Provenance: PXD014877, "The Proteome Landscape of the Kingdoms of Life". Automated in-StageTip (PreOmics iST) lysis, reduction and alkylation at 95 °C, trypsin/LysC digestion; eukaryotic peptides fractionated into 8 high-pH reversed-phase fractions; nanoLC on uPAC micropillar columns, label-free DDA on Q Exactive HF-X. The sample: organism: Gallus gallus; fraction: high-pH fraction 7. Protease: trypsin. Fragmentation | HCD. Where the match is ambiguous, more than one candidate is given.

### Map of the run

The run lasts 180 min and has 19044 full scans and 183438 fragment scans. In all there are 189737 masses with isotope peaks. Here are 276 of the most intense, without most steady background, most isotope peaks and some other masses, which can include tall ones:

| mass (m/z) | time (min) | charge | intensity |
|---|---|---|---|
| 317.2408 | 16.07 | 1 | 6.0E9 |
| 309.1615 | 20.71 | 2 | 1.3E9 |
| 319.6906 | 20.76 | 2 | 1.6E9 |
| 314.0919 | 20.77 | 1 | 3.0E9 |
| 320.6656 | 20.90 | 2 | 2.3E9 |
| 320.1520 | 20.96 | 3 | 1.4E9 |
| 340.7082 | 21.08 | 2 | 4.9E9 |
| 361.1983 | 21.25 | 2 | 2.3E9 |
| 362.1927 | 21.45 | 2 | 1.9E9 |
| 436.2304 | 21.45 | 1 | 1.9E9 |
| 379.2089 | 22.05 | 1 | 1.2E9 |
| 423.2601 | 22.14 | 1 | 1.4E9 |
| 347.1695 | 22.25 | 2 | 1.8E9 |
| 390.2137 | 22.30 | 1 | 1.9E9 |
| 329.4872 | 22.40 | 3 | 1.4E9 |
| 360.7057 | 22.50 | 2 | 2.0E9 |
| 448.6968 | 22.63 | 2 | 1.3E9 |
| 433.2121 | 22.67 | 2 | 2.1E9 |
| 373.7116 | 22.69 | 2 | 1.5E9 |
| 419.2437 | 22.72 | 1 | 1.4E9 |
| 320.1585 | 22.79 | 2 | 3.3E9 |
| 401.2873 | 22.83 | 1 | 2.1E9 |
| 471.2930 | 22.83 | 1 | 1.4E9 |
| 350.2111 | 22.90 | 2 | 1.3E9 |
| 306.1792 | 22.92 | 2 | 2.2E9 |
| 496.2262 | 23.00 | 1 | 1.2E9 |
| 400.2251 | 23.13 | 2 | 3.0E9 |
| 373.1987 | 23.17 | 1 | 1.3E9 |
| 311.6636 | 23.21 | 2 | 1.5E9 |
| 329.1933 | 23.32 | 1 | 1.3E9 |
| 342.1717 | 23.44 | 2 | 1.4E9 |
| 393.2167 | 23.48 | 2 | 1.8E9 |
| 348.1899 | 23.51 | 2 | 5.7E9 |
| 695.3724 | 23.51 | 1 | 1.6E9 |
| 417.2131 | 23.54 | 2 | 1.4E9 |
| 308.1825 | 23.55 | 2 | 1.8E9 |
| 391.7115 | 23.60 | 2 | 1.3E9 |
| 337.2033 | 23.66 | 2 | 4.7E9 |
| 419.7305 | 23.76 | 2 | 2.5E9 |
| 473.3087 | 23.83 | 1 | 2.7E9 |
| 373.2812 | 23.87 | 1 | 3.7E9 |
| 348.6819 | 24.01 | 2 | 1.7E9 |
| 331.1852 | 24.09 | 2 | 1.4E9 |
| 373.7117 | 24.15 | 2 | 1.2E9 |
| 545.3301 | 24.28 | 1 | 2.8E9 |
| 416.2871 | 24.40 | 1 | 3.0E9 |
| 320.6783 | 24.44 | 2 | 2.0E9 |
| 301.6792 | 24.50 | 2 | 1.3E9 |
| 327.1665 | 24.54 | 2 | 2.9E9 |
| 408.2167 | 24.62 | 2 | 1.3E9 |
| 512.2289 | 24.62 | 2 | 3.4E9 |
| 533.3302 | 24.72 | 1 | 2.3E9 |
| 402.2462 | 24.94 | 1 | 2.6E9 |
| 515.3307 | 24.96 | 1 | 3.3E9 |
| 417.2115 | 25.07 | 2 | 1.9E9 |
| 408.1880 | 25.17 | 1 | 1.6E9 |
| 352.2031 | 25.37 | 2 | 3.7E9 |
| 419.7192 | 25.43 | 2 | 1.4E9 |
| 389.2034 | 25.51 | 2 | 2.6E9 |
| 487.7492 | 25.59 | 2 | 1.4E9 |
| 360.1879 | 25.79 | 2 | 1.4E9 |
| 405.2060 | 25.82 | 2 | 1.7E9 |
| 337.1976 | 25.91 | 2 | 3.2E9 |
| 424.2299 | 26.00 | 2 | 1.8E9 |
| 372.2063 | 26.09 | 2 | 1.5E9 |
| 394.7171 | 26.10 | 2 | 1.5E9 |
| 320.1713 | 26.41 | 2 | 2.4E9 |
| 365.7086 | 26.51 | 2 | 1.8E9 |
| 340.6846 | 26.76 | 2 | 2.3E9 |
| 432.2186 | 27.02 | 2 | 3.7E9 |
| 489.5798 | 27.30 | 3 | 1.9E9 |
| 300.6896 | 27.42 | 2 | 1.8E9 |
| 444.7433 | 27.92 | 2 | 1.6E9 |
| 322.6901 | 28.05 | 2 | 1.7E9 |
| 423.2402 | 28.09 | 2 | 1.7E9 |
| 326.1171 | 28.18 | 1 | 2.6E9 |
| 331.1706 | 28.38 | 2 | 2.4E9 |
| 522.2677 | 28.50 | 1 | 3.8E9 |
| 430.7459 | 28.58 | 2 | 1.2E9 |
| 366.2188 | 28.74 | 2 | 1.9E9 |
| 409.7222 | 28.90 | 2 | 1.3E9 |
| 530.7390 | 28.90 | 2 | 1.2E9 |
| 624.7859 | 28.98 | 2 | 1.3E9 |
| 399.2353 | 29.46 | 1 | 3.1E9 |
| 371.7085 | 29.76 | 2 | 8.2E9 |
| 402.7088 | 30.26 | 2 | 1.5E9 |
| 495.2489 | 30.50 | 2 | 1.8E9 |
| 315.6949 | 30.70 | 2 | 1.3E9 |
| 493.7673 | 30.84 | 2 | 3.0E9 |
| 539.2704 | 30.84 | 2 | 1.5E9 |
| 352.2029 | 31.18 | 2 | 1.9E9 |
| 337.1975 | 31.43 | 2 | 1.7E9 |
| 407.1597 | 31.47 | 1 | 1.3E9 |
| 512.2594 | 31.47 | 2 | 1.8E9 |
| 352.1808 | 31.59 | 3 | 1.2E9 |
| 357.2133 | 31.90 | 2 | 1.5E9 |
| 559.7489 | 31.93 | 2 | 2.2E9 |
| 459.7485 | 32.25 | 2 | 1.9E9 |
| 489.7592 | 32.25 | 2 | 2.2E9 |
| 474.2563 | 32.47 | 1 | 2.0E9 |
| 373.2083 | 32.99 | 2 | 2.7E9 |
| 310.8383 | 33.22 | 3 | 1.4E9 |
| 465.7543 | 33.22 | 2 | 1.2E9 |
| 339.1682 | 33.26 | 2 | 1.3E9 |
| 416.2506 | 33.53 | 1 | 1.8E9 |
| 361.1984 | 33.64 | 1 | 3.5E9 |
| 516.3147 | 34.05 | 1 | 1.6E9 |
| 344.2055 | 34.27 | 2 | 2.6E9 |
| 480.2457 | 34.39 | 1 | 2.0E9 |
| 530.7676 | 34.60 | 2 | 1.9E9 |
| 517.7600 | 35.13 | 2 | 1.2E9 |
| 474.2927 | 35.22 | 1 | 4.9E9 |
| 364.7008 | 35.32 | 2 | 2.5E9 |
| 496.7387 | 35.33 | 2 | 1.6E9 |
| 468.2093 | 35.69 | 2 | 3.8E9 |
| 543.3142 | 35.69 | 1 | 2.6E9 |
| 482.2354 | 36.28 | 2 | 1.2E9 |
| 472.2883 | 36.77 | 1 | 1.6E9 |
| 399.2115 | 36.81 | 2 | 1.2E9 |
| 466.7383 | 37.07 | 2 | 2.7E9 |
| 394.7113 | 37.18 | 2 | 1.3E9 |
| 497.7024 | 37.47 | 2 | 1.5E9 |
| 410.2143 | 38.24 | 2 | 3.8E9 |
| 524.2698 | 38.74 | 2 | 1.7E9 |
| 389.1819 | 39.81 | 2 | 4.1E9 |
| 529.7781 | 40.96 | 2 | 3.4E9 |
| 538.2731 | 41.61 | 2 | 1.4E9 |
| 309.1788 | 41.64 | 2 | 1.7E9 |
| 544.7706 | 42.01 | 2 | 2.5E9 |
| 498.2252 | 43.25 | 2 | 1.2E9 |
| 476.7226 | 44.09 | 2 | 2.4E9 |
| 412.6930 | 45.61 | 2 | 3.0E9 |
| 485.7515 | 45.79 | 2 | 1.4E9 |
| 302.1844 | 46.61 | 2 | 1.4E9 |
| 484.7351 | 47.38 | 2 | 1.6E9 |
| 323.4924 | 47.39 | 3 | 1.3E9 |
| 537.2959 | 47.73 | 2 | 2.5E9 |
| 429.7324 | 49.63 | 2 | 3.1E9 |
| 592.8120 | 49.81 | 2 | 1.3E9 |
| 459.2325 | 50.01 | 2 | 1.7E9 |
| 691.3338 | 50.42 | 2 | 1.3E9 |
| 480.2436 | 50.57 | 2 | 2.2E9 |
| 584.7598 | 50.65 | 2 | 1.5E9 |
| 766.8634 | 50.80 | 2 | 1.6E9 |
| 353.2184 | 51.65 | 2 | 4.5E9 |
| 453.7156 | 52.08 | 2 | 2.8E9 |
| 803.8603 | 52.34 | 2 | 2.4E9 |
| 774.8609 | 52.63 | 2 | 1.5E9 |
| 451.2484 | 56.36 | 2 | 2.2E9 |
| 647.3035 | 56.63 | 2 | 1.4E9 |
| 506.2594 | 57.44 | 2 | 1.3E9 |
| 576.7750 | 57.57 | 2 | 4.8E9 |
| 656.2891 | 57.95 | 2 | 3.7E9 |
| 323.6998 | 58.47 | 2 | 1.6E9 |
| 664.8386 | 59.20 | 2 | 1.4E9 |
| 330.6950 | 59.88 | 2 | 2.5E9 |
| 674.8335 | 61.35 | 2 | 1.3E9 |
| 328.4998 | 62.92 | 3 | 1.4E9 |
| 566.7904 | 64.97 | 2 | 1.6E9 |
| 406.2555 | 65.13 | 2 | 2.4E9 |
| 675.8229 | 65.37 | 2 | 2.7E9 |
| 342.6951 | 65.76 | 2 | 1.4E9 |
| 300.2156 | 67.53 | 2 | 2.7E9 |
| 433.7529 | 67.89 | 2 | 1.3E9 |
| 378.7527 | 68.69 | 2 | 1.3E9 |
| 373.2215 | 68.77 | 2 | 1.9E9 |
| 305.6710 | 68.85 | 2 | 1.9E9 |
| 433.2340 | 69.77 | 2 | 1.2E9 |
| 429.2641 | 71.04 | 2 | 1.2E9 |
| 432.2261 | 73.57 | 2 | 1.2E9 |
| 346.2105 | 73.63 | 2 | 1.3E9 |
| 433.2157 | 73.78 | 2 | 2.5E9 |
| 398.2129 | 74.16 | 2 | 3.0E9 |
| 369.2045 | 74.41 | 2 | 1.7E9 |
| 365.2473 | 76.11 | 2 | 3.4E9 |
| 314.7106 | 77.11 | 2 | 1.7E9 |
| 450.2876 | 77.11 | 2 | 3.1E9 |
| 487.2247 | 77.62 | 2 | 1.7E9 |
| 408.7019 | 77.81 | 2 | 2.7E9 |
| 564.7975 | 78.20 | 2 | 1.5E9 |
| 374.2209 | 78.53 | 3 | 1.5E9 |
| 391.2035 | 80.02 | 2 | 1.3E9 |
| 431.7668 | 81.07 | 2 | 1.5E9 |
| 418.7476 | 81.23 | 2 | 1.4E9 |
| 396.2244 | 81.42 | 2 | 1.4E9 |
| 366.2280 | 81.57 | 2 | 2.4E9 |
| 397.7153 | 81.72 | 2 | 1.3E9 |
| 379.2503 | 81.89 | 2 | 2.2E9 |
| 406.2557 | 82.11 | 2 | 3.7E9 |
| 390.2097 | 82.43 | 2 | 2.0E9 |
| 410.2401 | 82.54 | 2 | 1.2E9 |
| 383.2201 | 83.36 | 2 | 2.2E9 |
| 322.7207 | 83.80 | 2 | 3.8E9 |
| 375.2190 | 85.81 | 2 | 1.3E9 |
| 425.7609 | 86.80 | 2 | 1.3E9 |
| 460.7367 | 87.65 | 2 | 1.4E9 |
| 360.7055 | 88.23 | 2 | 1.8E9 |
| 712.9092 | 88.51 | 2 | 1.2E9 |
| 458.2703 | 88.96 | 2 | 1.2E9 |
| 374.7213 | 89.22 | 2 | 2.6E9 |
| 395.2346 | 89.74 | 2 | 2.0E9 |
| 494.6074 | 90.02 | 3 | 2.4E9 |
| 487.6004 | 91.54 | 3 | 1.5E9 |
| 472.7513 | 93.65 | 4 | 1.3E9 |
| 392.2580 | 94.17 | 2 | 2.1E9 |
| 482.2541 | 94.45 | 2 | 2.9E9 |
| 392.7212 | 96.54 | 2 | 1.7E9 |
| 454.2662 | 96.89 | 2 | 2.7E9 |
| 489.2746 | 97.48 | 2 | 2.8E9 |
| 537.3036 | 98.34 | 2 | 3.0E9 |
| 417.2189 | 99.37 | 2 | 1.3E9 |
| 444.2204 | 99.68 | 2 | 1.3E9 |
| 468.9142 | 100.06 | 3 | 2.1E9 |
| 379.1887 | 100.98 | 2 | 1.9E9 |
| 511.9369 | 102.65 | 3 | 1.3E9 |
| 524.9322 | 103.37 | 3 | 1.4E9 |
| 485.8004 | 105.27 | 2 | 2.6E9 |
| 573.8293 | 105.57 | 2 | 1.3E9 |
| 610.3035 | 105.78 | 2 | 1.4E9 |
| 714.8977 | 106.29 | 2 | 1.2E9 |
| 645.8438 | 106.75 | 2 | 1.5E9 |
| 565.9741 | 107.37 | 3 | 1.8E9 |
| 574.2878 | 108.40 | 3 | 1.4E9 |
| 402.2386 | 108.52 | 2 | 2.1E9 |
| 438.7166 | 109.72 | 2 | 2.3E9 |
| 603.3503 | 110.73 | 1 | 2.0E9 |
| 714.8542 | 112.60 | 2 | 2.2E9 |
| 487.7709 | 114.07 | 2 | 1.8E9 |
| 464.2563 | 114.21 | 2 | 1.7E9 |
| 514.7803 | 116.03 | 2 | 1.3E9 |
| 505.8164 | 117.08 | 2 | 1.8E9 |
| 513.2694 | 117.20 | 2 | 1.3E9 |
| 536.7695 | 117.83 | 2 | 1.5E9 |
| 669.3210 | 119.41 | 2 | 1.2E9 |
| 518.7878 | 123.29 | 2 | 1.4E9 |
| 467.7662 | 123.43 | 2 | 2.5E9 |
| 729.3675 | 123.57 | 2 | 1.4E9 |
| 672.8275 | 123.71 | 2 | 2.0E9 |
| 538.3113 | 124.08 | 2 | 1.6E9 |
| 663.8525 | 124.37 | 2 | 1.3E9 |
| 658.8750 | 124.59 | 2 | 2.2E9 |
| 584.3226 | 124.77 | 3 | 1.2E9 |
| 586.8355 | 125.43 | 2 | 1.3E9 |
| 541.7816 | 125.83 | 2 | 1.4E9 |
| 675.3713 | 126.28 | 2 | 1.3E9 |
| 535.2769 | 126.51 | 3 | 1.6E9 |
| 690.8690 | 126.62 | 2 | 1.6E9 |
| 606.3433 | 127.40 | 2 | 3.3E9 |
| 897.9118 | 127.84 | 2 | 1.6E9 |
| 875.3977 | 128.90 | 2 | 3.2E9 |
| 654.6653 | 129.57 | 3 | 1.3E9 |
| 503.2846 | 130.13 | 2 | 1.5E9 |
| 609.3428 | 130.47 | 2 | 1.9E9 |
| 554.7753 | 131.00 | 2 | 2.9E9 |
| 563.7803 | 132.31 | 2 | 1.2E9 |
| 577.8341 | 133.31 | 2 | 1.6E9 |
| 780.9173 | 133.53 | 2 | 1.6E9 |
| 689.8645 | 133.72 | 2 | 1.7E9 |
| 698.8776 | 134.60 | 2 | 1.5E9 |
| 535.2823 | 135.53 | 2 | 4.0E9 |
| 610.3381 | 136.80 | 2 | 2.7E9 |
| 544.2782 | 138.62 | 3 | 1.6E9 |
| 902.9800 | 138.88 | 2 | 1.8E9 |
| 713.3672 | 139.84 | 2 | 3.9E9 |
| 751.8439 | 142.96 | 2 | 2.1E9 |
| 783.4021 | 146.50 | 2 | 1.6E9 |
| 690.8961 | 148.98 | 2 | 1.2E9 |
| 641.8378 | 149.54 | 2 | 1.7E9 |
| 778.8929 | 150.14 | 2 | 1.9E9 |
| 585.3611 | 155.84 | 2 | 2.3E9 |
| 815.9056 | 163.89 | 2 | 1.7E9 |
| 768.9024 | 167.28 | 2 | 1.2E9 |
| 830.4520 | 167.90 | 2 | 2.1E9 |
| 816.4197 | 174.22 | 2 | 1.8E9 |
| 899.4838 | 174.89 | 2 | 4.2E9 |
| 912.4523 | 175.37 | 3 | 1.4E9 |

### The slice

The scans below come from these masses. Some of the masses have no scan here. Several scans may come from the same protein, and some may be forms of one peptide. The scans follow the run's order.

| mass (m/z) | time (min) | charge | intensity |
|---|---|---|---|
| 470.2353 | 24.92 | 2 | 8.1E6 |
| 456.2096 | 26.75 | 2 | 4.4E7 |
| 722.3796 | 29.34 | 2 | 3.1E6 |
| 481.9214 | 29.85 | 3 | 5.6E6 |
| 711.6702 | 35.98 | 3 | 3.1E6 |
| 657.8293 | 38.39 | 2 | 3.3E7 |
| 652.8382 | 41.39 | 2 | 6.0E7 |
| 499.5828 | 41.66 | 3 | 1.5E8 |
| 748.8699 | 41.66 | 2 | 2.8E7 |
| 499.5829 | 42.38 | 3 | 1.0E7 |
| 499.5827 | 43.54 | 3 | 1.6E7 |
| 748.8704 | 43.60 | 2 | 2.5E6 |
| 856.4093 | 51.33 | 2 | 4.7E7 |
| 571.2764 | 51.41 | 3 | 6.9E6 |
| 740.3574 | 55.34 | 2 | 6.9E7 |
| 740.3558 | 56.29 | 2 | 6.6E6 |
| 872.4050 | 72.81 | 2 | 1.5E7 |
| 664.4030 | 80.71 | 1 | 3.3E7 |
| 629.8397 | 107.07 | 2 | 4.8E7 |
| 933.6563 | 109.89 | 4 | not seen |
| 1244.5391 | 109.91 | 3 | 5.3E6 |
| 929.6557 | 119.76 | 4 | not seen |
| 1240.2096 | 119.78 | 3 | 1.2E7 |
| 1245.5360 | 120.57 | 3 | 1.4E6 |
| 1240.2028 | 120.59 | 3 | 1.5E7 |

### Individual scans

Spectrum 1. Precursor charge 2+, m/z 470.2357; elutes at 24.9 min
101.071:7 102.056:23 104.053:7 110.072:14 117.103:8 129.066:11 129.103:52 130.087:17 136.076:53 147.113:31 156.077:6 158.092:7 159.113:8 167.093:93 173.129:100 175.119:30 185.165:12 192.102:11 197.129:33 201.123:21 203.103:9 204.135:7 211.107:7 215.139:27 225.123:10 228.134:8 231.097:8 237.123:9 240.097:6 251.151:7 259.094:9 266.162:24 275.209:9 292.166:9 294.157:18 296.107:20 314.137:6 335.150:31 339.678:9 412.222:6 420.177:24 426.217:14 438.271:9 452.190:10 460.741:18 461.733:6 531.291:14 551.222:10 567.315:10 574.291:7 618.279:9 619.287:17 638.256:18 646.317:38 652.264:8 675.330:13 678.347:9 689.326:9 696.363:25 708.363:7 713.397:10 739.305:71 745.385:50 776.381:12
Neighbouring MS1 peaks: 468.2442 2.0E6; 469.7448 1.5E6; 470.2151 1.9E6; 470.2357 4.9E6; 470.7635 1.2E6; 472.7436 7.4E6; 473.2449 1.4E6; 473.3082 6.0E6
Ranked matches: {"H[Carbamidomethyl]VDENIR": "85%"}
Source protein: Pinin (PNN, E1C2F2)
Peak labels:
mz,ion
102.056,Imm-E
110.072,Imm-H
158.092,y1-17
167.093,a1
175.119,y1
266.162,a2
294.157,b2
531.291,y4
646.317,y5
652.264,b5
745.385,y6

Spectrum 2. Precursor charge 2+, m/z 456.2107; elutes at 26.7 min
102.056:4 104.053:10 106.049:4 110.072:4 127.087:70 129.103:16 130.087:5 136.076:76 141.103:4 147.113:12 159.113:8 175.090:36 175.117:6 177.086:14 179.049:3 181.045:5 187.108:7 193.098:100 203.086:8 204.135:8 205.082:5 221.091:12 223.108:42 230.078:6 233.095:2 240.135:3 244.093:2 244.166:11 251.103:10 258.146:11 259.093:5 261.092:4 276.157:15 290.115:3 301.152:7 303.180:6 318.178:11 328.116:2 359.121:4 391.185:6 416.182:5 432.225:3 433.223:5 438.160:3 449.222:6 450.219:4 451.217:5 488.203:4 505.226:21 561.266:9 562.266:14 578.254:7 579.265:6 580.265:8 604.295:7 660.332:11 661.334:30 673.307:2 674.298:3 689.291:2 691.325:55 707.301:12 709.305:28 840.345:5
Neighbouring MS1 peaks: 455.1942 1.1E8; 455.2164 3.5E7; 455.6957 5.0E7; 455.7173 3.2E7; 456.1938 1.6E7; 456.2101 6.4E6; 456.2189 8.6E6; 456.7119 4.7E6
Ranked matches: {"GYSVNDEK": "95%"}
Source protein: Brain acid soluble protein 1 homolog (BASP1, P23614)
Peak labels:
mz,ion
102.056,Imm-E
129.103,y1-18
130.087,y1-17
136.076,Imm-Y
147.113,y1
159.113,int. SV-28
187.108,int. SV
193.098,a2
221.091,b2
223.108,int. YS-28
230.078,int. ND
251.103,int. YS
258.146,y2-18
276.157,y2
290.115,b3-18
301.152,int. SVN
359.121,int. NDE
391.185,y3
416.182,int. SVND
488.203,y4-17
505.226,y4
604.295,y5
673.307,y6-18
674.298,y6-17
691.325,y6

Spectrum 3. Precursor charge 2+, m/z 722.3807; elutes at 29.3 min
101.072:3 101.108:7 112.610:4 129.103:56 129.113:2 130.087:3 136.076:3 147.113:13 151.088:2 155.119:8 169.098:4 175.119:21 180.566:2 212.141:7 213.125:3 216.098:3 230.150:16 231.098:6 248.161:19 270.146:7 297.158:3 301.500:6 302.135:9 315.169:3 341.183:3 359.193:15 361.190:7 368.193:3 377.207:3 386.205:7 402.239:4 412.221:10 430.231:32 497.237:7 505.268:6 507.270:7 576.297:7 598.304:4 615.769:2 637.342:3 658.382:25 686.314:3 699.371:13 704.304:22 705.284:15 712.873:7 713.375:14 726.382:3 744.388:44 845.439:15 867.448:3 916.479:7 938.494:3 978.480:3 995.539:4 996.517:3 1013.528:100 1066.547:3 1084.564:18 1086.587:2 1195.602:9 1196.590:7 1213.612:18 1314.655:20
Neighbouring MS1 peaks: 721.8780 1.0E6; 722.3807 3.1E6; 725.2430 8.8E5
Ranked matches: {"KTEAPATPAAQETK with an M+1 precursor": "99%"}
Source protein: Brain acid soluble protein 1 homolog (BASP1, P23614)
Peak labels:
mz,ion
101.072,Imm-Q
101.108,a1
129.103,y1-18
130.087,y1-17
147.113,y1
169.098,int. AP
212.141,b2-18
213.125,b2-17
230.150,b2
231.098,int. TE
248.161,y2
270.146,int. PAT
302.135,int. TEA
341.183,b3-18
359.193,b3
368.193,int. PAAQ
377.207,y3
402.239,a4
412.221,b4-18
430.231,b4
497.237,int. PAAQE
505.268,y4
507.270,y10^2+
576.297,y5
598.304,b12^2+
699.371,b7
712.873,precursor-18^2+
713.375,precursor-17^2+
726.382,y7-18
744.388,y7
845.439,y8
867.448,b9
916.479,y9
938.494,b10
996.517,y10-17
1013.528,y10
1066.547,b11
1084.564,y11
1195.602,b12
1196.590,y12-17
1213.612,y12
1314.655,y13

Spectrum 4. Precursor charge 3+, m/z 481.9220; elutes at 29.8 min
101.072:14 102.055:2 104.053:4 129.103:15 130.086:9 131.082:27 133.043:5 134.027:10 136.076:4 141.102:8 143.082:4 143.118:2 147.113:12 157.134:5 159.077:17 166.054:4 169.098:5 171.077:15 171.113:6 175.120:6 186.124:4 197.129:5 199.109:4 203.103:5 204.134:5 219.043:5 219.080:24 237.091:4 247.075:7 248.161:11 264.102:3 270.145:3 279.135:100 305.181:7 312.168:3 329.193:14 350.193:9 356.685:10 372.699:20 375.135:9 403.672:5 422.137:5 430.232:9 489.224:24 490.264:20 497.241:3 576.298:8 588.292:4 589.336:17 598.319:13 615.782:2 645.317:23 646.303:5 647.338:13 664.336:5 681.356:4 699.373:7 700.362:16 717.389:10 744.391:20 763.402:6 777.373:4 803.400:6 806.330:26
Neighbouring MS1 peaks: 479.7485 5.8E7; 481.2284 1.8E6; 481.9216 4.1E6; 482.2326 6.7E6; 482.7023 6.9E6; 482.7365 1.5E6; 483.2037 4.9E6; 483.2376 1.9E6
Ranked matches: {"KTEAPATPAAQETK with an M+1 precursor": "99%"}
Source protein: Brain acid soluble protein 1 homolog (BASP1, P23614)
Peak labels:
mz,ion
101.072,Imm-Q
102.055,Imm-E
129.103,y1-18
130.086,y1-17
147.113,y1
248.161,y2
350.193,b7^2+
372.699,y7^2+
430.232,b4
576.298,y5
598.319,b6
647.338,y6
681.356,b7-18
699.373,b7
744.391,y7

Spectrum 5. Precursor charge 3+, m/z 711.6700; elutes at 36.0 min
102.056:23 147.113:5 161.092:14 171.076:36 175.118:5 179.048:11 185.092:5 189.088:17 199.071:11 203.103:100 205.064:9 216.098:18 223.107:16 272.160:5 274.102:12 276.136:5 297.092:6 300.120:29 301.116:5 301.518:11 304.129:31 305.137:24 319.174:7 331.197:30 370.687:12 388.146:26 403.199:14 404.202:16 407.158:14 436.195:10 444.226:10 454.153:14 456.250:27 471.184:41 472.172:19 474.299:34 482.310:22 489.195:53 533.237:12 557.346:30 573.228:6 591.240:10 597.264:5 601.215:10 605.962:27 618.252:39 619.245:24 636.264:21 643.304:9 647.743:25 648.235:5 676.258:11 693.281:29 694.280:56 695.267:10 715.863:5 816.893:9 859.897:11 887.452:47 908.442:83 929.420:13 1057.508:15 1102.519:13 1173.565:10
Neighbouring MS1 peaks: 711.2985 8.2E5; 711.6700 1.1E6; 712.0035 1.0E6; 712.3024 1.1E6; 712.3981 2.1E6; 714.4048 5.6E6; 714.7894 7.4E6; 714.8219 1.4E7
Ranked matches: {"TSEPSSDAK[Carbamidomethyl]ASQPSEATAPSK": "35%"}
Source protein: Brain acid soluble protein 1 homolog (BASP1, P23614), if the peptide is right
Peak labels:
mz,ion
102.056,Imm-E
147.113,y1
161.092,a2
171.076,b2-18
189.088,b2
274.102,int. SDA
300.120,b3-18
331.197,y3
444.226,y9^2+
605.962,y18^3+
643.304,int. PSSDAK[Carbamidomethyl]
859.897,y17^2+
887.452,y9
908.442,y18^2+
1102.519,y11
1173.565,y12

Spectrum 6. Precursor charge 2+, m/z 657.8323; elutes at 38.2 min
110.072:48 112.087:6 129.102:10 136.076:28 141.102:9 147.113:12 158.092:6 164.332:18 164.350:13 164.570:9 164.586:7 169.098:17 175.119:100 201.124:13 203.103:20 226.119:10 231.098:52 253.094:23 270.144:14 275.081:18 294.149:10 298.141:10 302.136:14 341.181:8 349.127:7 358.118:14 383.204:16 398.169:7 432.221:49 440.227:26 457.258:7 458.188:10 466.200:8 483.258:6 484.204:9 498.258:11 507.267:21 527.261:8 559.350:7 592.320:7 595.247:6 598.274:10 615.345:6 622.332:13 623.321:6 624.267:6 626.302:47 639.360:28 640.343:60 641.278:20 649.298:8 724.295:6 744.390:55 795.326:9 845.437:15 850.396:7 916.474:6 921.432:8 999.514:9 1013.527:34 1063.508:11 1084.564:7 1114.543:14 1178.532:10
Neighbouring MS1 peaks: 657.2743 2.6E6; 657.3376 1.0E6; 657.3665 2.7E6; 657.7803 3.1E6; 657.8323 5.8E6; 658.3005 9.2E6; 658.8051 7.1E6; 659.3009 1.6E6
Ranked matches: {"TEAPATPAAQETK": "99%"}
Source protein: Brain acid soluble protein 1 homolog (BASP1, P23614)
Peak labels:
mz,ion
129.102,y1-18
147.113,y1
203.103,a2
231.098,b2
270.144,int. PAT
298.141,int. EAP
302.136,b3
341.181,int. APAT
498.258,y10-18^2+
507.267,y10^2+
744.390,y7
845.437,y8
916.474,y9
921.432,b10-17
1013.527,y10
1084.564,y11

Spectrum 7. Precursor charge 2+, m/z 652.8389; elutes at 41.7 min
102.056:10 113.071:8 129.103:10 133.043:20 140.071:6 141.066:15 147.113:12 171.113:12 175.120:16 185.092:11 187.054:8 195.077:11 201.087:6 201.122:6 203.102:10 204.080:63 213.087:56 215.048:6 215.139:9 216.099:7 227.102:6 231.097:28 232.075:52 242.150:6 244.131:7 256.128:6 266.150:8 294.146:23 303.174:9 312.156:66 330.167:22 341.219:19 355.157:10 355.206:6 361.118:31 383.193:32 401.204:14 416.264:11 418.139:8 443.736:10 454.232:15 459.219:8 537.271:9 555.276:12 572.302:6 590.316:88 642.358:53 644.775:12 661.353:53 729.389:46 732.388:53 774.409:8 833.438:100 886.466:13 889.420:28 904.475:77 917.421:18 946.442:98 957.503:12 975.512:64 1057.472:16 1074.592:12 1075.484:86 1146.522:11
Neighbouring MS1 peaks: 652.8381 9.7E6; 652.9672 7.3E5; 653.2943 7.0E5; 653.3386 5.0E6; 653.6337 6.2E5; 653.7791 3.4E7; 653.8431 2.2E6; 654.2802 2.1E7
Ranked matches: {"ETVAATAAPSSTAK": "99%"}
Source protein: Brain acid soluble protein 1 homolog (BASP1, P23614)
Peak labels:
mz,ion
102.056,a1
129.103,y1-18
147.113,y1
171.113,int. VA
185.092,int. PS
201.122,y2-17
203.102,a2
213.087,b2-18
231.097,b2
242.150,int. VAA
244.131,int. AAT
256.128,int. APS
312.156,b3-18
330.167,b3
383.193,b4-18
401.204,b4
443.736,y10-18^2+
454.232,b5-18
555.276,b6-18
572.302,y6-18
590.316,y6
661.353,y7
732.388,y8
833.438,y9
886.466,y10-18
904.475,y10
957.503,y11-18
975.512,y11
Likely interfering peptide: C[Carbamidomethyl]AEGC[Carbamidomethyl]SPELQR/2 at m/z 653.78, with y1 175.120, b2 232.075, b3 361.118, y3 416.264, b4 418.139, y5 642.358, y6 729.389, y7 889.420, y8 946.442, y9 1075.484, y10 1146.522

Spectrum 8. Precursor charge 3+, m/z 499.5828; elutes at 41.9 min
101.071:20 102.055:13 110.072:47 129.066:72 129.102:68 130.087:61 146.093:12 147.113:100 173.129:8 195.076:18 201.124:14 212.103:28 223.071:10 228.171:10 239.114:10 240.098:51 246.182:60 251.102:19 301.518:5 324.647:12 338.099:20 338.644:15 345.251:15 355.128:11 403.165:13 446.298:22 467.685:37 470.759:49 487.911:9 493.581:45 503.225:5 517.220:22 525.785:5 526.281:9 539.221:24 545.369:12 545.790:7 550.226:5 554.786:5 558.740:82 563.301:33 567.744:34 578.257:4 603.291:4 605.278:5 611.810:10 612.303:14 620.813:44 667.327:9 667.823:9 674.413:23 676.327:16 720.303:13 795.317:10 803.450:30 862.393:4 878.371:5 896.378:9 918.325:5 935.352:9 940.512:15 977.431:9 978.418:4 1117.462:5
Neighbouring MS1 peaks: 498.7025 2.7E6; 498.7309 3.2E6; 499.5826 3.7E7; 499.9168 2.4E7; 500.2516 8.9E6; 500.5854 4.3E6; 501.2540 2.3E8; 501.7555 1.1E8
Ranked matches: {"QQDGQHEEVTVVK": "99%"}
Source protein: Pinin (PNN, E1C2F2)
Peak labels:
mz,ion
101.071,a1
102.055,Imm-E
110.072,Imm-H
129.102,y1-18
130.087,y1-17
147.113,y1
173.129,y3^2+
201.124,int. VT
228.171,y2-18
239.114,b2-18
240.098,b2-17
246.182,y2
338.644,b6-18^2+
345.251,y3
355.128,b3-17
403.165,b7-18^2+
446.298,y4
467.685,b8-18^2+
470.759,y8^2+
493.581,precursor-18^3+
517.220,b9-18^2+
525.785,y9-18^2+
526.281,y9-17^2+
539.221,b5-18
545.369,y5
554.786,y10-17^2+
563.301,y10^2+
567.744,b10-18^2+
611.810,y11-18^2+
612.303,y11-17^2+
620.813,y11^2+
674.413,y6
676.327,y12-17^2+
803.450,y7
935.352,b8-17
940.512,y8

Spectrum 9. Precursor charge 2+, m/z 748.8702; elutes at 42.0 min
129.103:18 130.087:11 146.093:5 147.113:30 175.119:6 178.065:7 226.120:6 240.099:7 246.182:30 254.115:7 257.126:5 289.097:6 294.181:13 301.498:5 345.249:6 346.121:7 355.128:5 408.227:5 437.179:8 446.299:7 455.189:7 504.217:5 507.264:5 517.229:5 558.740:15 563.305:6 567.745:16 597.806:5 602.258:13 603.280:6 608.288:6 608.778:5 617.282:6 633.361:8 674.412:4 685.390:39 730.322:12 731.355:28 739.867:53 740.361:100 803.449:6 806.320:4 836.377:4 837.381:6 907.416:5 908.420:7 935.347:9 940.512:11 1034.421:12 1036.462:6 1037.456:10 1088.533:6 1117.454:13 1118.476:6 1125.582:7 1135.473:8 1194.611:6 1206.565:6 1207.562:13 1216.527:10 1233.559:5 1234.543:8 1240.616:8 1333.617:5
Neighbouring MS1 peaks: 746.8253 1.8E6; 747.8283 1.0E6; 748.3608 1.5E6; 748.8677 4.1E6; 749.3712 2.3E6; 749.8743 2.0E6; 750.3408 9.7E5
The same neutral mass as scan 8, at another charge and at about the same time. The peaks in common include scan 8's y1, y2, y3, y4, y6, y7, y8 and y10^2+.
Ranked matches: {"QQDGQHEEVTVVK": "99%"}
Source protein: Pinin (PNN, E1C2F2)
Peak labels:
mz,ion
129.103,y1-18
130.087,y1-17
147.113,y1
240.099,b2-17
246.182,y2
257.126,b2
345.249,y3
355.128,b3-17
446.299,y4
517.229,b9-18^2+
563.305,y10^2+
567.745,b10-18^2+
617.282,b11-18^2+
674.412,y6
739.867,precursor-18^2+
740.361,precursor-17^2+
803.449,y7
806.320,b7-17
935.347,b8-17
940.512,y8
1034.421,b9-17
1125.582,y10
1135.473,b10-17
1233.559,b11-18
1234.543,b11-17
1240.616,y11
1333.617,b12-17
Likely interfering peptide: C[Carbamidomethyl]QGLEASSGETAER/2 at m/z 747.83, with y1 175.119, b2 289.097, b3 346.121, y8 836.377, y9 907.416, y10 1036.462, y12 1206.565

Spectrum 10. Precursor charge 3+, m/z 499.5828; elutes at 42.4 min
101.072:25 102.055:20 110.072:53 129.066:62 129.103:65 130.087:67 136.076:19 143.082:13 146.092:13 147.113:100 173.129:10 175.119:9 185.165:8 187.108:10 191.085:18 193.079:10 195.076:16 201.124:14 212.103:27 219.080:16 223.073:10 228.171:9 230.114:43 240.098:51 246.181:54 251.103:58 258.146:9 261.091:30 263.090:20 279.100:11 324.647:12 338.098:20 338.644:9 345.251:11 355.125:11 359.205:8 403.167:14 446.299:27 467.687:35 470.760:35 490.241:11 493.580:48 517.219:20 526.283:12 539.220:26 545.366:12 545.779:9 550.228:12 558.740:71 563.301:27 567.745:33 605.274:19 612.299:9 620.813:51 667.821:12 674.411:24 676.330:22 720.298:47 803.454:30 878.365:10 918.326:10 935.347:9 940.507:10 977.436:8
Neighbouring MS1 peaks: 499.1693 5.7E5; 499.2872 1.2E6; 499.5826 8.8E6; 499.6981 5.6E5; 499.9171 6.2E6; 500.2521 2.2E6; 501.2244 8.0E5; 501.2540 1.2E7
Same precursor as scan 8. The peaks in common include that scan's y4, y5, y6, y7, y8, y8^2+, y10^2+ and y11^2+.
Ranked matches: {"QQDGQHEEVTVVK": "99%"}
Source protein: Pinin (PNN, E1C2F2)
Peak labels:
mz,ion
101.072,a1
102.055,Imm-E
110.072,Imm-H
129.103,y1-18
130.087,y1-17
147.113,y1
173.129,y3^2+
201.124,int. VT
228.171,y2-18
240.098,b2-17
246.181,y2
338.644,b6-18^2+
345.251,y3
355.125,b3-17
403.167,b7-18^2+
446.299,y4
467.687,b8-18^2+
470.760,y8^2+
493.580,precursor-18^3+
517.219,b9-18^2+
539.220,b5-18
545.366,y5
563.301,y10^2+
567.745,b10-18^2+
612.299,y11-17^2+
620.813,y11^2+
674.411,y6
676.330,y12-17^2+
803.454,y7
935.347,b8-17
940.507,y8

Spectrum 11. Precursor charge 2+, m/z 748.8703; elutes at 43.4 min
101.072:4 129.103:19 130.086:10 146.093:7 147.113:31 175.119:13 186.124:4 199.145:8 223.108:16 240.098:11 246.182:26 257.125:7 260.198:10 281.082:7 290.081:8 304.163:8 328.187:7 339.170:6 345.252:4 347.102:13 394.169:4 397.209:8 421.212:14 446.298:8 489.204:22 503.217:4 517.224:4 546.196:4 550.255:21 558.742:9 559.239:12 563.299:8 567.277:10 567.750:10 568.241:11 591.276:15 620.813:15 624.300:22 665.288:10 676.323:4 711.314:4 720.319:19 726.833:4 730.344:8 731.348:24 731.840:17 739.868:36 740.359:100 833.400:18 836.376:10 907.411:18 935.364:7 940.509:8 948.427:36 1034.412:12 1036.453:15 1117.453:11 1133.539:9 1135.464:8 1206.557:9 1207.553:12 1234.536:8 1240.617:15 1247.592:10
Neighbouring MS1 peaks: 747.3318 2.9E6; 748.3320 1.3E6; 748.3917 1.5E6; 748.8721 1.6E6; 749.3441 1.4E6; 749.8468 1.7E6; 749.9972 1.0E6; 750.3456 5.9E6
Same precursor as scan 9. Recurring here: scan 9's b2, y1, y2, y3, y4, y8, y10^2+ and y11.
Ranked matches: {"QQDGQHEEVTVVK": "99%"}
Source protein: Pinin (PNN, E1C2F2)
Peak labels:
mz,ion
101.072,a1
129.103,y1-18
130.086,y1-17
147.113,y1
199.145,int. VV
240.098,b2-17
246.182,y2
257.125,b2
345.252,y3
446.298,y4
517.224,b9-18^2+
563.299,y10^2+
567.750,b10-18^2+
568.241,b10-17^2+
620.813,y11^2+
676.323,y12-17^2+
739.868,precursor-18^2+
740.359,precursor-17^2+
940.509,y8
1034.412,b9-17
1135.464,b10-17
1234.536,b11-17
1240.617,y11

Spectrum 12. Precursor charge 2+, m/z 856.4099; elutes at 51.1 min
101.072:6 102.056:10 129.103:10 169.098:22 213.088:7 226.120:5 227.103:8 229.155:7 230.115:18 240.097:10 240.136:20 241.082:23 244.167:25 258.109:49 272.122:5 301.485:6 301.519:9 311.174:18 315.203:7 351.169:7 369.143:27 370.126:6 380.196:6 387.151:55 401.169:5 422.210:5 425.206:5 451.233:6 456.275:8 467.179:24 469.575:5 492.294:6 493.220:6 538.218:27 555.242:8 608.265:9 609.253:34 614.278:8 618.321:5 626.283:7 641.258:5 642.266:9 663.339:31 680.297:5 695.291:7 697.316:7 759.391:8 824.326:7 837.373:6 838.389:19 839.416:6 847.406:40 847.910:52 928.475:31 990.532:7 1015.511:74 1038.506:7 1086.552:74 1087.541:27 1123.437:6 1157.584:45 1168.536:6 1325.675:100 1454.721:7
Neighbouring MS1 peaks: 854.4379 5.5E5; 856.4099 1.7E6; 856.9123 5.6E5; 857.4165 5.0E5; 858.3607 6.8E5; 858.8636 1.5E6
Ranked matches: {"QEEPAAASAPAASSEAPK": "99%"}
Source protein: Brain acid soluble protein 1 homolog (BASP1, P23614)
Peak labels:
mz,ion
101.072,a1
102.056,Imm-E
129.103,y1-18
169.098,int. PA
227.103,int. EP
230.115,a2
240.097,b2-18
240.136,int. PAA
241.082,b2-17
244.167,y2
258.109,b2
311.174,int. PAAA
315.203,y3
369.143,b3-18
370.126,b3-17
387.151,b3
467.179,b4-17
538.218,b5-17
555.242,b5
608.265,b6-18
609.253,b6-17
618.321,y6
626.283,b6
663.339,y15^2+
680.297,b7-17
697.316,b7
837.373,b9-18
839.416,y9-18
847.406,precursor-18^2+
847.910,precursor-17^2+
928.475,y10
1015.511,y11
1086.552,y12
1157.584,y13
1325.675,y15
1454.721,y16

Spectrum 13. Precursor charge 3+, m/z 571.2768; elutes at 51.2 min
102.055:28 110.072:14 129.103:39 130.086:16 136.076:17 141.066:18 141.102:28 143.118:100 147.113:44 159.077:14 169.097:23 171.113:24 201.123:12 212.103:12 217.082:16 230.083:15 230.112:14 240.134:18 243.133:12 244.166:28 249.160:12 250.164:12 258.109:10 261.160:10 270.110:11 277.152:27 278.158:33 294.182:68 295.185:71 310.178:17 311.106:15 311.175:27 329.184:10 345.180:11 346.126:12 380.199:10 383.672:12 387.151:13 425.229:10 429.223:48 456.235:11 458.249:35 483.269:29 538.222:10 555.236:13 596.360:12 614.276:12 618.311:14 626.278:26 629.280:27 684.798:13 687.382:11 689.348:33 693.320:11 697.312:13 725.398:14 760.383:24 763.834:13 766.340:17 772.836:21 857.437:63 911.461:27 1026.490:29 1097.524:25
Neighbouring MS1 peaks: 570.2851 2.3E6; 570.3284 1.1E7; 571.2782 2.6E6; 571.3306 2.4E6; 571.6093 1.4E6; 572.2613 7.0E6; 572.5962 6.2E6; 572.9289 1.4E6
The same neutral mass as scan 12, in a different charge state and at about the same time. The peaks in common include scan 12's b2, b3, b5, b6, b7, y2 and y6.
Ranked matches: {"QEEPAAASAPAASSEAPK": "99%"}
Source protein: Brain acid soluble protein 1 homolog (BASP1, P23614)
Peak labels:
mz,ion
102.055,Imm-E
129.103,y1-18
130.086,y1-17
147.113,y1
230.112,a2
240.134,int. PAA
244.166,y2
258.109,b2
345.180,y7^2+
387.151,b3
429.223,y9^2+
555.236,b5
618.311,y6
626.278,b6
689.348,y7
697.312,b7
760.383,y8
766.340,b8-18
857.437,y9
Likely interfering peptide: GLGTEC[Carbamidomethyl]ADGEEIHQAK/3 at m/z 572.27, with b2 171.113, b4 329.184, y4 483.269, y6 725.398, y8 911.461, y9 1026.490, y10 1097.524

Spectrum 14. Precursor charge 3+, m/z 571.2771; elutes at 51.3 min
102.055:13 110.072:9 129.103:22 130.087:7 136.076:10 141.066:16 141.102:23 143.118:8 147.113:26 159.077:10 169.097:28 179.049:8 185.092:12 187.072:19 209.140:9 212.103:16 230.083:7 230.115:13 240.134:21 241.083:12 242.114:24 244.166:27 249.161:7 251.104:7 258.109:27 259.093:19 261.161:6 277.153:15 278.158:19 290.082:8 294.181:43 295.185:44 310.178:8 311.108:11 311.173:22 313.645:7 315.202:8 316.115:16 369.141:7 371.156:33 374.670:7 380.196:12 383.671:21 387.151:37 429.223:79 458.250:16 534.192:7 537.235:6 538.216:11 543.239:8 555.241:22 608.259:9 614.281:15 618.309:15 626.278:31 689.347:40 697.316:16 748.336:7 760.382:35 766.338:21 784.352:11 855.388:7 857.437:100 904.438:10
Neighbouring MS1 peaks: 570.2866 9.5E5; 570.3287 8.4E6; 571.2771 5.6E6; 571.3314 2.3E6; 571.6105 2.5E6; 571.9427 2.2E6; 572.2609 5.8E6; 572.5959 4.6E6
Same precursor as scan 13 and at about the same time. The peaks in common include that scan's b7, y1, y2, y6, y7, y8, y9 and y9^2+.
Ranked matches: {"QEEPAAASAPAASSEAPK": "99%"}
Source protein: Brain acid soluble protein 1 homolog (BASP1, P23614)
Peak labels:
mz,ion
102.055,Imm-E
129.103,y1-18
130.087,y1-17
141.066,int. AS-18
141.102,int. PA-28
147.113,y1
159.077,int. AS
169.097,int. PA
230.115,a2
240.134,int. PAA
241.083,b2-17
244.166,y2
258.109,b2
259.093,int. EE
311.173,int. PAAA
315.202,y3
369.141,b3-18
387.151,b3
429.223,y9^2+
537.235,b5-18
538.216,b5-17
543.239,int. PAASSE
555.241,b5
618.309,y6
626.278,b6
689.347,y7
697.316,b7
760.382,y8
766.338,b8-18
784.352,b8
855.388,b9
857.437,y9

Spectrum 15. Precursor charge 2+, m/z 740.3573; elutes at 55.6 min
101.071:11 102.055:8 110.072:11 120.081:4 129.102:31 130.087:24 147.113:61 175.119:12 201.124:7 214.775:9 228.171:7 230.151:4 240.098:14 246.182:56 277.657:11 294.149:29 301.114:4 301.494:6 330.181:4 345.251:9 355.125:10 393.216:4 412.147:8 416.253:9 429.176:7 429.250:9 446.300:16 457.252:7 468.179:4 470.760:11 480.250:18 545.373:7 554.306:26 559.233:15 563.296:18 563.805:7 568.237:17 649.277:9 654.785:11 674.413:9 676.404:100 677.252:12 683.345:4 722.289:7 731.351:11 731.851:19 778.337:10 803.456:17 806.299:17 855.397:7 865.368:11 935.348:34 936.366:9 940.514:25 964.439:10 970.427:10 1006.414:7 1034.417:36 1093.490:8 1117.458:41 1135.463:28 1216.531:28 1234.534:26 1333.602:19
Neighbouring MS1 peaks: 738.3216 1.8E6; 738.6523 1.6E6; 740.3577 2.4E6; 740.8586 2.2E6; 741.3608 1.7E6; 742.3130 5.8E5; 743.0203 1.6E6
Compared with scan 9, this peptide measures about 17.03 Da lighter. The peaks in common include scan 9's y1, y2, y3, y4, y6, y7, y8 and y10^2+. Moved by the same mass: that scan's b2 to 240.098.
Ranked matches: {"[Gln->pyro-Glu]-QQDGQHEEVTVVK": "99%"}
Source protein: Pinin (PNN, E1C2F2)
Peak labels:
mz,ion
101.071,Imm-Q
102.055,Imm-E
110.072,Imm-H
129.102,y1-18
130.087,y1-17
147.113,y1
201.124,int. VT
228.171,y2-18
240.098,b2
246.182,y2
301.114,int. QDG
345.251,y3
355.125,b3
412.147,b4
429.176,int. QDGQ
446.300,y4
468.179,b8^2+
470.760,y8^2+
545.373,y5
559.233,b10-18^2+
563.296,y10^2+
568.237,b10^2+
674.413,y6
731.351,precursor-18^2+
731.851,precursor-17^2+
803.456,y7
806.299,b7
935.348,b8
940.514,y8
1034.417,b9
1117.458,b10-18
1135.463,b10
1216.531,b11-18
1234.534,b11
1333.602,b12

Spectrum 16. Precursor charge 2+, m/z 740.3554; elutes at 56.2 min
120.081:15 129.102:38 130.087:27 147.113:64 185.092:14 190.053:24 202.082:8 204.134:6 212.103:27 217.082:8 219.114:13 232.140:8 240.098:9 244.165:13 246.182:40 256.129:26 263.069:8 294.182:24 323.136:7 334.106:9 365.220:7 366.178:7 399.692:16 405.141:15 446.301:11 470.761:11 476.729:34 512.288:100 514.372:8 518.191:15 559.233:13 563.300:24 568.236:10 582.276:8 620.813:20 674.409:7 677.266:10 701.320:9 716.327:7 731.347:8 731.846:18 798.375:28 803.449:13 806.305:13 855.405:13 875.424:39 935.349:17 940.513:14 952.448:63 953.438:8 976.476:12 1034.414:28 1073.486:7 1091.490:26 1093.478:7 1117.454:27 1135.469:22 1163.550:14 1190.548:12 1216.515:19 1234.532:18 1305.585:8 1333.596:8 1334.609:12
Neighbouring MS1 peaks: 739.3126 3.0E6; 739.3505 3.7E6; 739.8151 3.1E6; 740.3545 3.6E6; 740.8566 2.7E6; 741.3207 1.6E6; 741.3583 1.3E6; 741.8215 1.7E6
The same precursor as scan 15. Recurring here: scan 15's y1, y2, y4, y6, y7, y8, y8^2+ and y10^2+.
Ranked matches: {"[Gln->pyro-Glu]-QQDGQHEEVTVVK": "99%"}
Source protein: Pinin (PNN, E1C2F2)
Peak labels:
mz,ion
129.102,y1-18
130.087,y1-17
147.113,y1
212.103,a2
240.098,b2
246.182,y2
446.301,y4
470.761,y8^2+
559.233,b10-18^2+
563.300,y10^2+
568.236,b10^2+
620.813,y11^2+
674.409,y6
677.266,b6
731.347,precursor-18^2+
731.846,precursor-17^2+
803.449,y7
806.305,b7
935.349,b8
940.513,y8
1034.414,b9
1117.454,b10-18
1135.469,b10
1216.515,b11-18
1234.532,b11
1333.596,b12
1334.609,b12 isotope

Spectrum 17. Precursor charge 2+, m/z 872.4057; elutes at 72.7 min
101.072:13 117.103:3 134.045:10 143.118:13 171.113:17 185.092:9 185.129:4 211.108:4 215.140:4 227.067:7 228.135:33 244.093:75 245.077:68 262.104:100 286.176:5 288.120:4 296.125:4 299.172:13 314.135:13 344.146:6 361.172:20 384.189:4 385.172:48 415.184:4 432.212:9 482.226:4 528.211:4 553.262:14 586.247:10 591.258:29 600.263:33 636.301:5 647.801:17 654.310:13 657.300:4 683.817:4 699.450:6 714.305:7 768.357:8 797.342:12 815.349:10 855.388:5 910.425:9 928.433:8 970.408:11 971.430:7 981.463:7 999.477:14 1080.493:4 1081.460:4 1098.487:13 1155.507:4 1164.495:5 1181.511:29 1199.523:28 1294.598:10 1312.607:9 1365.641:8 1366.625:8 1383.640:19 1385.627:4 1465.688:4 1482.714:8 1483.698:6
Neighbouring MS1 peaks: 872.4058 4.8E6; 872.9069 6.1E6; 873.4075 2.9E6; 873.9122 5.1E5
Ranked matches: {"PSEAPATNSDQTIAVQD": "99%"}
Source protein: Brain acid soluble protein 1 homolog (BASP1, P23614)
Peak labels:
mz,ion
101.072,Imm-Q
134.045,y1
143.118,int. AV-28
171.113,int. AV
185.092,b2
185.129,int. IA
215.140,int. TI
228.135,int. VQ
244.093,y2-18
245.077,y2-17
262.104,y2
286.176,int. TIA
288.120,int. SEA
296.125,b3-18
299.172,int. AVQ
314.135,b3
344.146,y3-17
361.172,y3
384.189,int. PATN
385.172,b4
415.184,y4-17
432.212,y4
482.226,b5
553.262,b6
586.247,int. PATNSD
636.301,b7-18
654.310,b7
768.357,b8
855.388,b9
970.408,b10
1181.511,b12-18
1199.523,b12
1294.598,b13-18
1312.607,b13
1365.641,b14-18
1366.625,b14-17
1383.640,b14
1465.688,b15-17
1482.714,b15

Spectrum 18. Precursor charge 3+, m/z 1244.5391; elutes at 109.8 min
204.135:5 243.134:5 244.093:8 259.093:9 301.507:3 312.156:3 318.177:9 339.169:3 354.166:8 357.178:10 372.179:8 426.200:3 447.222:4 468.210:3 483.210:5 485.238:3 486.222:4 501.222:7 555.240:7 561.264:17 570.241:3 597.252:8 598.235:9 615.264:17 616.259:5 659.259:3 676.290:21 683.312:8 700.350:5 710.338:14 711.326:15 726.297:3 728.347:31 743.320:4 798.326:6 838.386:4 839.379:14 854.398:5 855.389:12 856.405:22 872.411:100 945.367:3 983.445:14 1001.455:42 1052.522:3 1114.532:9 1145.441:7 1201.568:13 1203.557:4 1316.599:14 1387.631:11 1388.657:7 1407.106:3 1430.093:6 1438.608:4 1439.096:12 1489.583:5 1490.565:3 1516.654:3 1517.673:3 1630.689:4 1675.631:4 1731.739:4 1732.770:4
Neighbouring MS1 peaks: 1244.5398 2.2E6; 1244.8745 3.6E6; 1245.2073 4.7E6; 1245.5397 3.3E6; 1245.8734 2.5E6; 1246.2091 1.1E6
Ranked matches: {"EEIENIQPVDNEQDM[Oxidation]AETNEADSIEPVDNENGK": "99%"}
Source protein: Pinin (PNN, E1C2F2)
Peak labels:
mz,ion
204.135,y2
243.134,int. EI
244.093,int. EN
259.093,b2
312.156,int. PVD
318.177,y3
339.169,int. IEN-18
354.166,b3-18
357.178,int. IEN
372.179,b3
426.200,int. PVDN
447.222,y4
483.210,b4-18
485.238,int. ENIQ
486.222,int. EIEN
501.222,b4
555.240,int. PVDNE
561.264,y5
597.252,b5-18
598.235,b5-17
615.264,b5
659.259,y6-17
676.290,y6
700.350,a6
710.338,b6-18
711.326,b6-17
728.347,b6
838.386,b7-18
839.379,b7-17
854.398,y8-18
855.389,y8-17
856.405,b7
872.411,y8
983.445,y9-18
1001.455,y9
1052.522,b9
1114.532,y10
1201.568,y11
1316.599,y12
1387.631,y13
1430.093,y26-17^2+
1438.608,y26^2+

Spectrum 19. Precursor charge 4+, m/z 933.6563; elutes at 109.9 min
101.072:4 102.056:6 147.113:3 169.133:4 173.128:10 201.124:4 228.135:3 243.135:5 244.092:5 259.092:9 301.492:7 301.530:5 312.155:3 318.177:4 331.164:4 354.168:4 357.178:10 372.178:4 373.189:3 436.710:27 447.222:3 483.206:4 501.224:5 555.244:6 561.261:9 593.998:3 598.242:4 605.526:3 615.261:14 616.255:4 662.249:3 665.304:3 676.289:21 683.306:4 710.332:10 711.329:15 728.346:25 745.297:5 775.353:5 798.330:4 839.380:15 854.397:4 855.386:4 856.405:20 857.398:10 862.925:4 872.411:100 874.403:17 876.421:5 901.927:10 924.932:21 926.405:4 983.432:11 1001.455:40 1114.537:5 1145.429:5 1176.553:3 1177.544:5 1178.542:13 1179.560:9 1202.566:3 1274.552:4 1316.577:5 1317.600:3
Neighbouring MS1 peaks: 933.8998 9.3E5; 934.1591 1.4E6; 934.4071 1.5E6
The same neutral mass as scan 18, at another charge and at about the same time. The peaks in common include that scan's b7, y3, y4, y5, y6, y8, y9 and y10.
Ranked matches: {"EEIENIQPVDNEQDM[Oxidation]AETNEADSIEPVDNENGK": "99%"}
Source protein: Pinin (PNN, E1C2F2)
Peak labels:
mz,ion
101.072,Imm-Q
102.056,a1
147.113,y1
173.128,int. SI-28
201.124,int. SI
228.135,int. NI
243.135,int. EI
244.092,int. EN
259.092,b2
312.155,int. PVD
318.177,y3
354.168,b3-18
357.178,int. IEN
372.178,b3
436.710,y8^2+
447.222,y4
483.206,b4-18
501.224,b4
555.244,int. PVDNE
561.261,y5
598.242,b5-17
615.261,b5
676.289,y6
710.332,b6-18
728.346,b6
775.353,y7
839.380,b7-17
854.397,y8-18
855.386,y8-17
856.405,b7
872.411,y8
1001.455,y9
1114.537,y10

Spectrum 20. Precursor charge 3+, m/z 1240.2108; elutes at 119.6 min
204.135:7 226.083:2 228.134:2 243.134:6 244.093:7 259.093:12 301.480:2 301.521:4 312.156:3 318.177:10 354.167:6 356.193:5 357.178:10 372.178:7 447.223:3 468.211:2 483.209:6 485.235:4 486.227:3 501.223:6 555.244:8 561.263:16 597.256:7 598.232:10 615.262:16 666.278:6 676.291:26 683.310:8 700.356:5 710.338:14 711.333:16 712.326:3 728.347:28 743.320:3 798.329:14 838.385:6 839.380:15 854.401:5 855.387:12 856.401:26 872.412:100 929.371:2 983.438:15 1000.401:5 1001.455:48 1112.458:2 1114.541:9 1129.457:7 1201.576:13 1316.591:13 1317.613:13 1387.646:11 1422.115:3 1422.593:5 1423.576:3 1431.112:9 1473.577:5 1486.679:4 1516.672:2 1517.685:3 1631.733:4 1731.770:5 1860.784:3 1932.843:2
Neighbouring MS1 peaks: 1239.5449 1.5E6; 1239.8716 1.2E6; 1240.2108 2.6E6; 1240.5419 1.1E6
Ranked matches: {"EEIENIQPVDNEQDMAETNEADSIEPVDNENGK with an M+3 precursor": "90%", "EEIENIQPVDN[Deamidated]EQDMAETNEADSIEPVDNENGK with an M+2 precursor": "5%"}
Source protein: Pinin (PNN, E1C2F2)
Peak labels, taking the likeliest candidate:
mz,ion
204.135,y2
226.083,int. EN-18
228.134,int. NI
243.134,int. EI
244.093,int. EN
259.093,b2
312.156,int. PVD
318.177,y3
354.167,b3-18
356.193,int. NIQ
357.178,int. IEN
372.178,b3
447.223,y4
483.209,b4-18
485.235,int. ENIQ
501.223,b4
555.244,int. PVDNE
561.263,y5
597.256,b5-18
598.232,b5-17
615.262,b5
676.291,y6
700.356,a6
710.338,b6-18
728.347,b6
838.385,b7-18
839.380,b7-17
854.401,y8-18
855.387,y8-17
856.401,b7
872.412,y8
983.438,y9-18
1001.455,y9
1114.541,y10
1201.576,y11
1316.591,y12
1387.646,y13
1516.672,y14
1517.685,y14 isotope
1731.770,y16

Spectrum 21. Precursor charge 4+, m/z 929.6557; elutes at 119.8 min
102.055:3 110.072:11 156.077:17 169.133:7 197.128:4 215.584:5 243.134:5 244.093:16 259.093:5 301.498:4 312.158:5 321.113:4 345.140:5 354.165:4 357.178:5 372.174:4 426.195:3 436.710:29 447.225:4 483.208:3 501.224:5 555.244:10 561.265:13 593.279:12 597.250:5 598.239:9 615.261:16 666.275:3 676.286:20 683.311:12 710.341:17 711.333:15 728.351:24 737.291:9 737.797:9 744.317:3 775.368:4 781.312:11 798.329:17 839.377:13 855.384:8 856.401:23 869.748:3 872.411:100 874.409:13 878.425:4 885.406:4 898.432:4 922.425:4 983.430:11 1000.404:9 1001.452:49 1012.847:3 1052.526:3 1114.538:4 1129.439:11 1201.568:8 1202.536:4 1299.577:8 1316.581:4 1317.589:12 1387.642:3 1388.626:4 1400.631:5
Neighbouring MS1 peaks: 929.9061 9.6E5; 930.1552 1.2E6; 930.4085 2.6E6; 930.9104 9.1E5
Relative to scan 18, this peptide measures about 16.00 Da lighter. The peaks in common include that scan's y5, y6, y8, y9, y10, y11, y12 and y13.
Ranked matches: {"EEIENIQPVDNEQDMAETNEADSIEPVDNENGK": "99%"}
Source protein: Pinin (PNN, E1C2F2)
Peak labels:
mz,ion
102.055,a1
169.133,int. PV-28
197.128,int. PV
243.134,int. EI
244.093,int. EN
259.093,b2
312.158,int. PVD
345.140,int. ETN
354.165,b3-18
357.178,int. IEN
372.174,b3
436.710,y8^2+
447.225,y4
483.208,b4-18
501.224,b4
555.244,int. PVDNE
561.265,y5
597.250,b5-18
598.239,b5-17
615.261,b5
676.286,y6
710.341,b6-18
711.333,b6-17
728.351,b6
775.368,y7
839.377,b7-17
855.384,y8-17
856.401,b7
872.411,y8
983.430,y9-18
1001.452,y9
1052.526,b9
1114.538,y10
1201.568,y11
1299.577,y12-17
1316.581,y12
1387.642,y13

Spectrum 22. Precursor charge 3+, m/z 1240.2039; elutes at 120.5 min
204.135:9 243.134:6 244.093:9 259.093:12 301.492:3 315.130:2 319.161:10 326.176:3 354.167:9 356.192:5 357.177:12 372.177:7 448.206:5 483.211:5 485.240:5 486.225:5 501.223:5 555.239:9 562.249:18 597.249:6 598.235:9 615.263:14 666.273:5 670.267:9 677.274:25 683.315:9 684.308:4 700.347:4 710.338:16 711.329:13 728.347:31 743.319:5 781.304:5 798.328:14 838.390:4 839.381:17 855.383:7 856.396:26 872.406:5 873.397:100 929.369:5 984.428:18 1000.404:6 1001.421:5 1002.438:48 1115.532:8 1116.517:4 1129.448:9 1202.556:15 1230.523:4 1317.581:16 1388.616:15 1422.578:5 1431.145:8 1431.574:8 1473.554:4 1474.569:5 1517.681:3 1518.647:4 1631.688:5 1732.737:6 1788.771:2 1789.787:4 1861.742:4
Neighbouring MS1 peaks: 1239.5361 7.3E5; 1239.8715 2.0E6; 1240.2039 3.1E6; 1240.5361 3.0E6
Ranked matches: {"EEIENIQPVDNEQDMAETNEADSIEPVDNEN[Deamidated]GK with an M+2 precursor": "90%"}
Source protein: Pinin (PNN, E1C2F2)
Peak labels:
mz,ion
204.135,y2
243.134,int. EI
244.093,int. EN
259.093,b2
315.130,int. NEA
319.161,y3
354.167,b3-18
356.192,int. NIQ
357.177,int. IEN
372.177,b3
448.206,y4
483.211,b4-18
485.240,int. ENIQ
501.223,b4
555.239,int. PVDNE
562.249,y5
597.249,b5-18
598.235,b5-17
615.263,b5
670.267,int. PVDNEN[Deamidated]
677.274,y6
700.347,a6
710.338,b6-18
711.329,b6-17
728.347,b6
838.390,b7-18
839.381,b7-17
855.383,y8-18
856.396,b7
873.397,y8
984.428,y9-18
1002.438,y9
1115.532,y10
1202.556,y11
1317.581,y12
1388.616,y13
1422.578,y26-17^2+
1517.681,y14
1631.688,y15
1732.737,y16

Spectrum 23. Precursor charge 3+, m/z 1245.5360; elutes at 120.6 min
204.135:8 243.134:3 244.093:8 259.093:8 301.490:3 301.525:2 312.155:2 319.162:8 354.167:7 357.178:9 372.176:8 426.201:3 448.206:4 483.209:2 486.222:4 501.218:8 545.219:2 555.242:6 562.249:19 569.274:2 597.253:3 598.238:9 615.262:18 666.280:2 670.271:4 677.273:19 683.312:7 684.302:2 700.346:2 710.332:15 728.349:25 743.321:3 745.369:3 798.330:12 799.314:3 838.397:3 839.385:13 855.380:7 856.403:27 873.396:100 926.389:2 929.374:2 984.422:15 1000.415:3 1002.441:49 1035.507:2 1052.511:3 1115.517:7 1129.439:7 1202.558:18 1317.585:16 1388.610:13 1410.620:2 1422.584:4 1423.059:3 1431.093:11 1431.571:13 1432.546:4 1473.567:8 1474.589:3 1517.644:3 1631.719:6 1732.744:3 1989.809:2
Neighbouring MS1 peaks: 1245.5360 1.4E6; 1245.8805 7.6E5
Ranked matches: {"EEIENIQPVDNEQDM[Oxidation]AETNEADSIEPVDNEN[Deamidated]GK with an M+2 precursor": "90%"}
Source protein: Pinin (PNN, E1C2F2)
Peak labels:
mz,ion
204.135,y2
243.134,int. EI
244.093,int. EN
259.093,b2
312.155,int. PVD
319.162,y3
354.167,b3-18
357.178,int. IEN
372.176,b3
426.201,int. PVDN
448.206,y4
483.209,b4-18
486.222,int. EIEN
501.218,b4
545.219,y5-17
555.242,int. PVDNE
562.249,y5
597.253,b5-18
598.238,b5-17
615.262,b5
670.271,int. PVDNEN[Deamidated]
677.273,y6
710.332,b6-18
728.349,b6
838.397,b7-18
839.385,b7-17
855.380,y8-18
856.403,b7
873.396,y8
984.422,y9-18
1002.441,y9
1035.507,b9-17
1052.511,b9
1115.517,y10
1202.558,y11
1317.585,y12
1388.610,y13
1410.620,b12
1517.644,y14
1631.719,y15
1732.744,y16

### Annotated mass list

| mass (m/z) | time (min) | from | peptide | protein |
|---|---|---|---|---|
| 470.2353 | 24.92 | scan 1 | H[Carbamidomethyl]VDENIR | PNN |
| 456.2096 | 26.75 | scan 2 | GYSVNDEK | BASP1 |
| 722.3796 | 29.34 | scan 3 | KTEAPATPAAQETK with an M+1 precursor | BASP1 |
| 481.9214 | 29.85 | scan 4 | KTEAPATPAAQETK with an M+1 precursor | BASP1 |
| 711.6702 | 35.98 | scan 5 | TSEPSSDAK[Carbamidomethyl]ASQPSEATAPSK (only a guess) | BASP1, if the peptide is right |
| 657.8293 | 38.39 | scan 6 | TEAPATPAAQETK | BASP1 |
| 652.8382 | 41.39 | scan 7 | ETVAATAAPSSTAK | BASP1 |
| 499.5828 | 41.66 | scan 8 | QQDGQHEEVTVVK | PNN |
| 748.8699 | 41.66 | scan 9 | QQDGQHEEVTVVK | PNN |
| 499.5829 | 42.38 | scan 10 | QQDGQHEEVTVVK | PNN |
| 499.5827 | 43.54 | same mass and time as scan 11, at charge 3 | QQDGQHEEVTVVK | PNN |
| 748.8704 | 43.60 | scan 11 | QQDGQHEEVTVVK | PNN |
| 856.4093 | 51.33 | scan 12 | QEEPAAASAPAASSEAPK | BASP1 |
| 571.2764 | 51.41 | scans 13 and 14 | QEEPAAASAPAASSEAPK | BASP1 |
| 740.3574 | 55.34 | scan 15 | [Gln->pyro-Glu]-QQDGQHEEVTVVK | PNN |
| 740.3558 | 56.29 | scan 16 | [Gln->pyro-Glu]-QQDGQHEEVTVVK | PNN |
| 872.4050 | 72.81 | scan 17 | PSEAPATNSDQTIAVQD | BASP1 |
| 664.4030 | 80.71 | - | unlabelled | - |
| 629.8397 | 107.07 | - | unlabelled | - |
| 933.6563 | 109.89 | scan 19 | EEIENIQPVDNEQDM[Oxidation]AETNEADSIEPVDNENGK | PNN |
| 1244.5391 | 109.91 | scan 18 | EEIENIQPVDNEQDM[Oxidation]AETNEADSIEPVDNENGK | PNN |
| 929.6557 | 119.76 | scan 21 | EEIENIQPVDNEQDMAETNEADSIEPVDNENGK | PNN |
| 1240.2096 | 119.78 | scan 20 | EEIENIQPVDNEQDMAETNEADSIEPVDNENGK with an M+3 precursor | PNN |
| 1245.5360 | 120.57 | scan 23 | EEIENIQPVDNEQDM[Oxidation]AETNEADSIEPVDNEN[Deamidated]GK with an M+2 precursor | PNN |
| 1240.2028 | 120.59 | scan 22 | EEIENIQPVDNEQDMAETNEADSIEPVDNEN[Deamidated]GK with an M+2 precursor | PNN |

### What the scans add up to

- Scans 1, 8, 9, 10, 11, 15, 16, 18, 19, 20, 21, 22 and 23: 3 peptides of Pinin (PNN, E1C2F2). These scans cover residues 21-27 and 380-425 of its 691 residues.
- Scans 2, 3, 4, 6, 7, 12, 13, 14 and 17: 6 peptides of Brain acid soluble protein 1 homolog (BASP1, P23614). These scans cover residues 11-18, 116-133, 167-180, 202-215 and 228-244 of its 244 residues. Scan 5 may belong here too.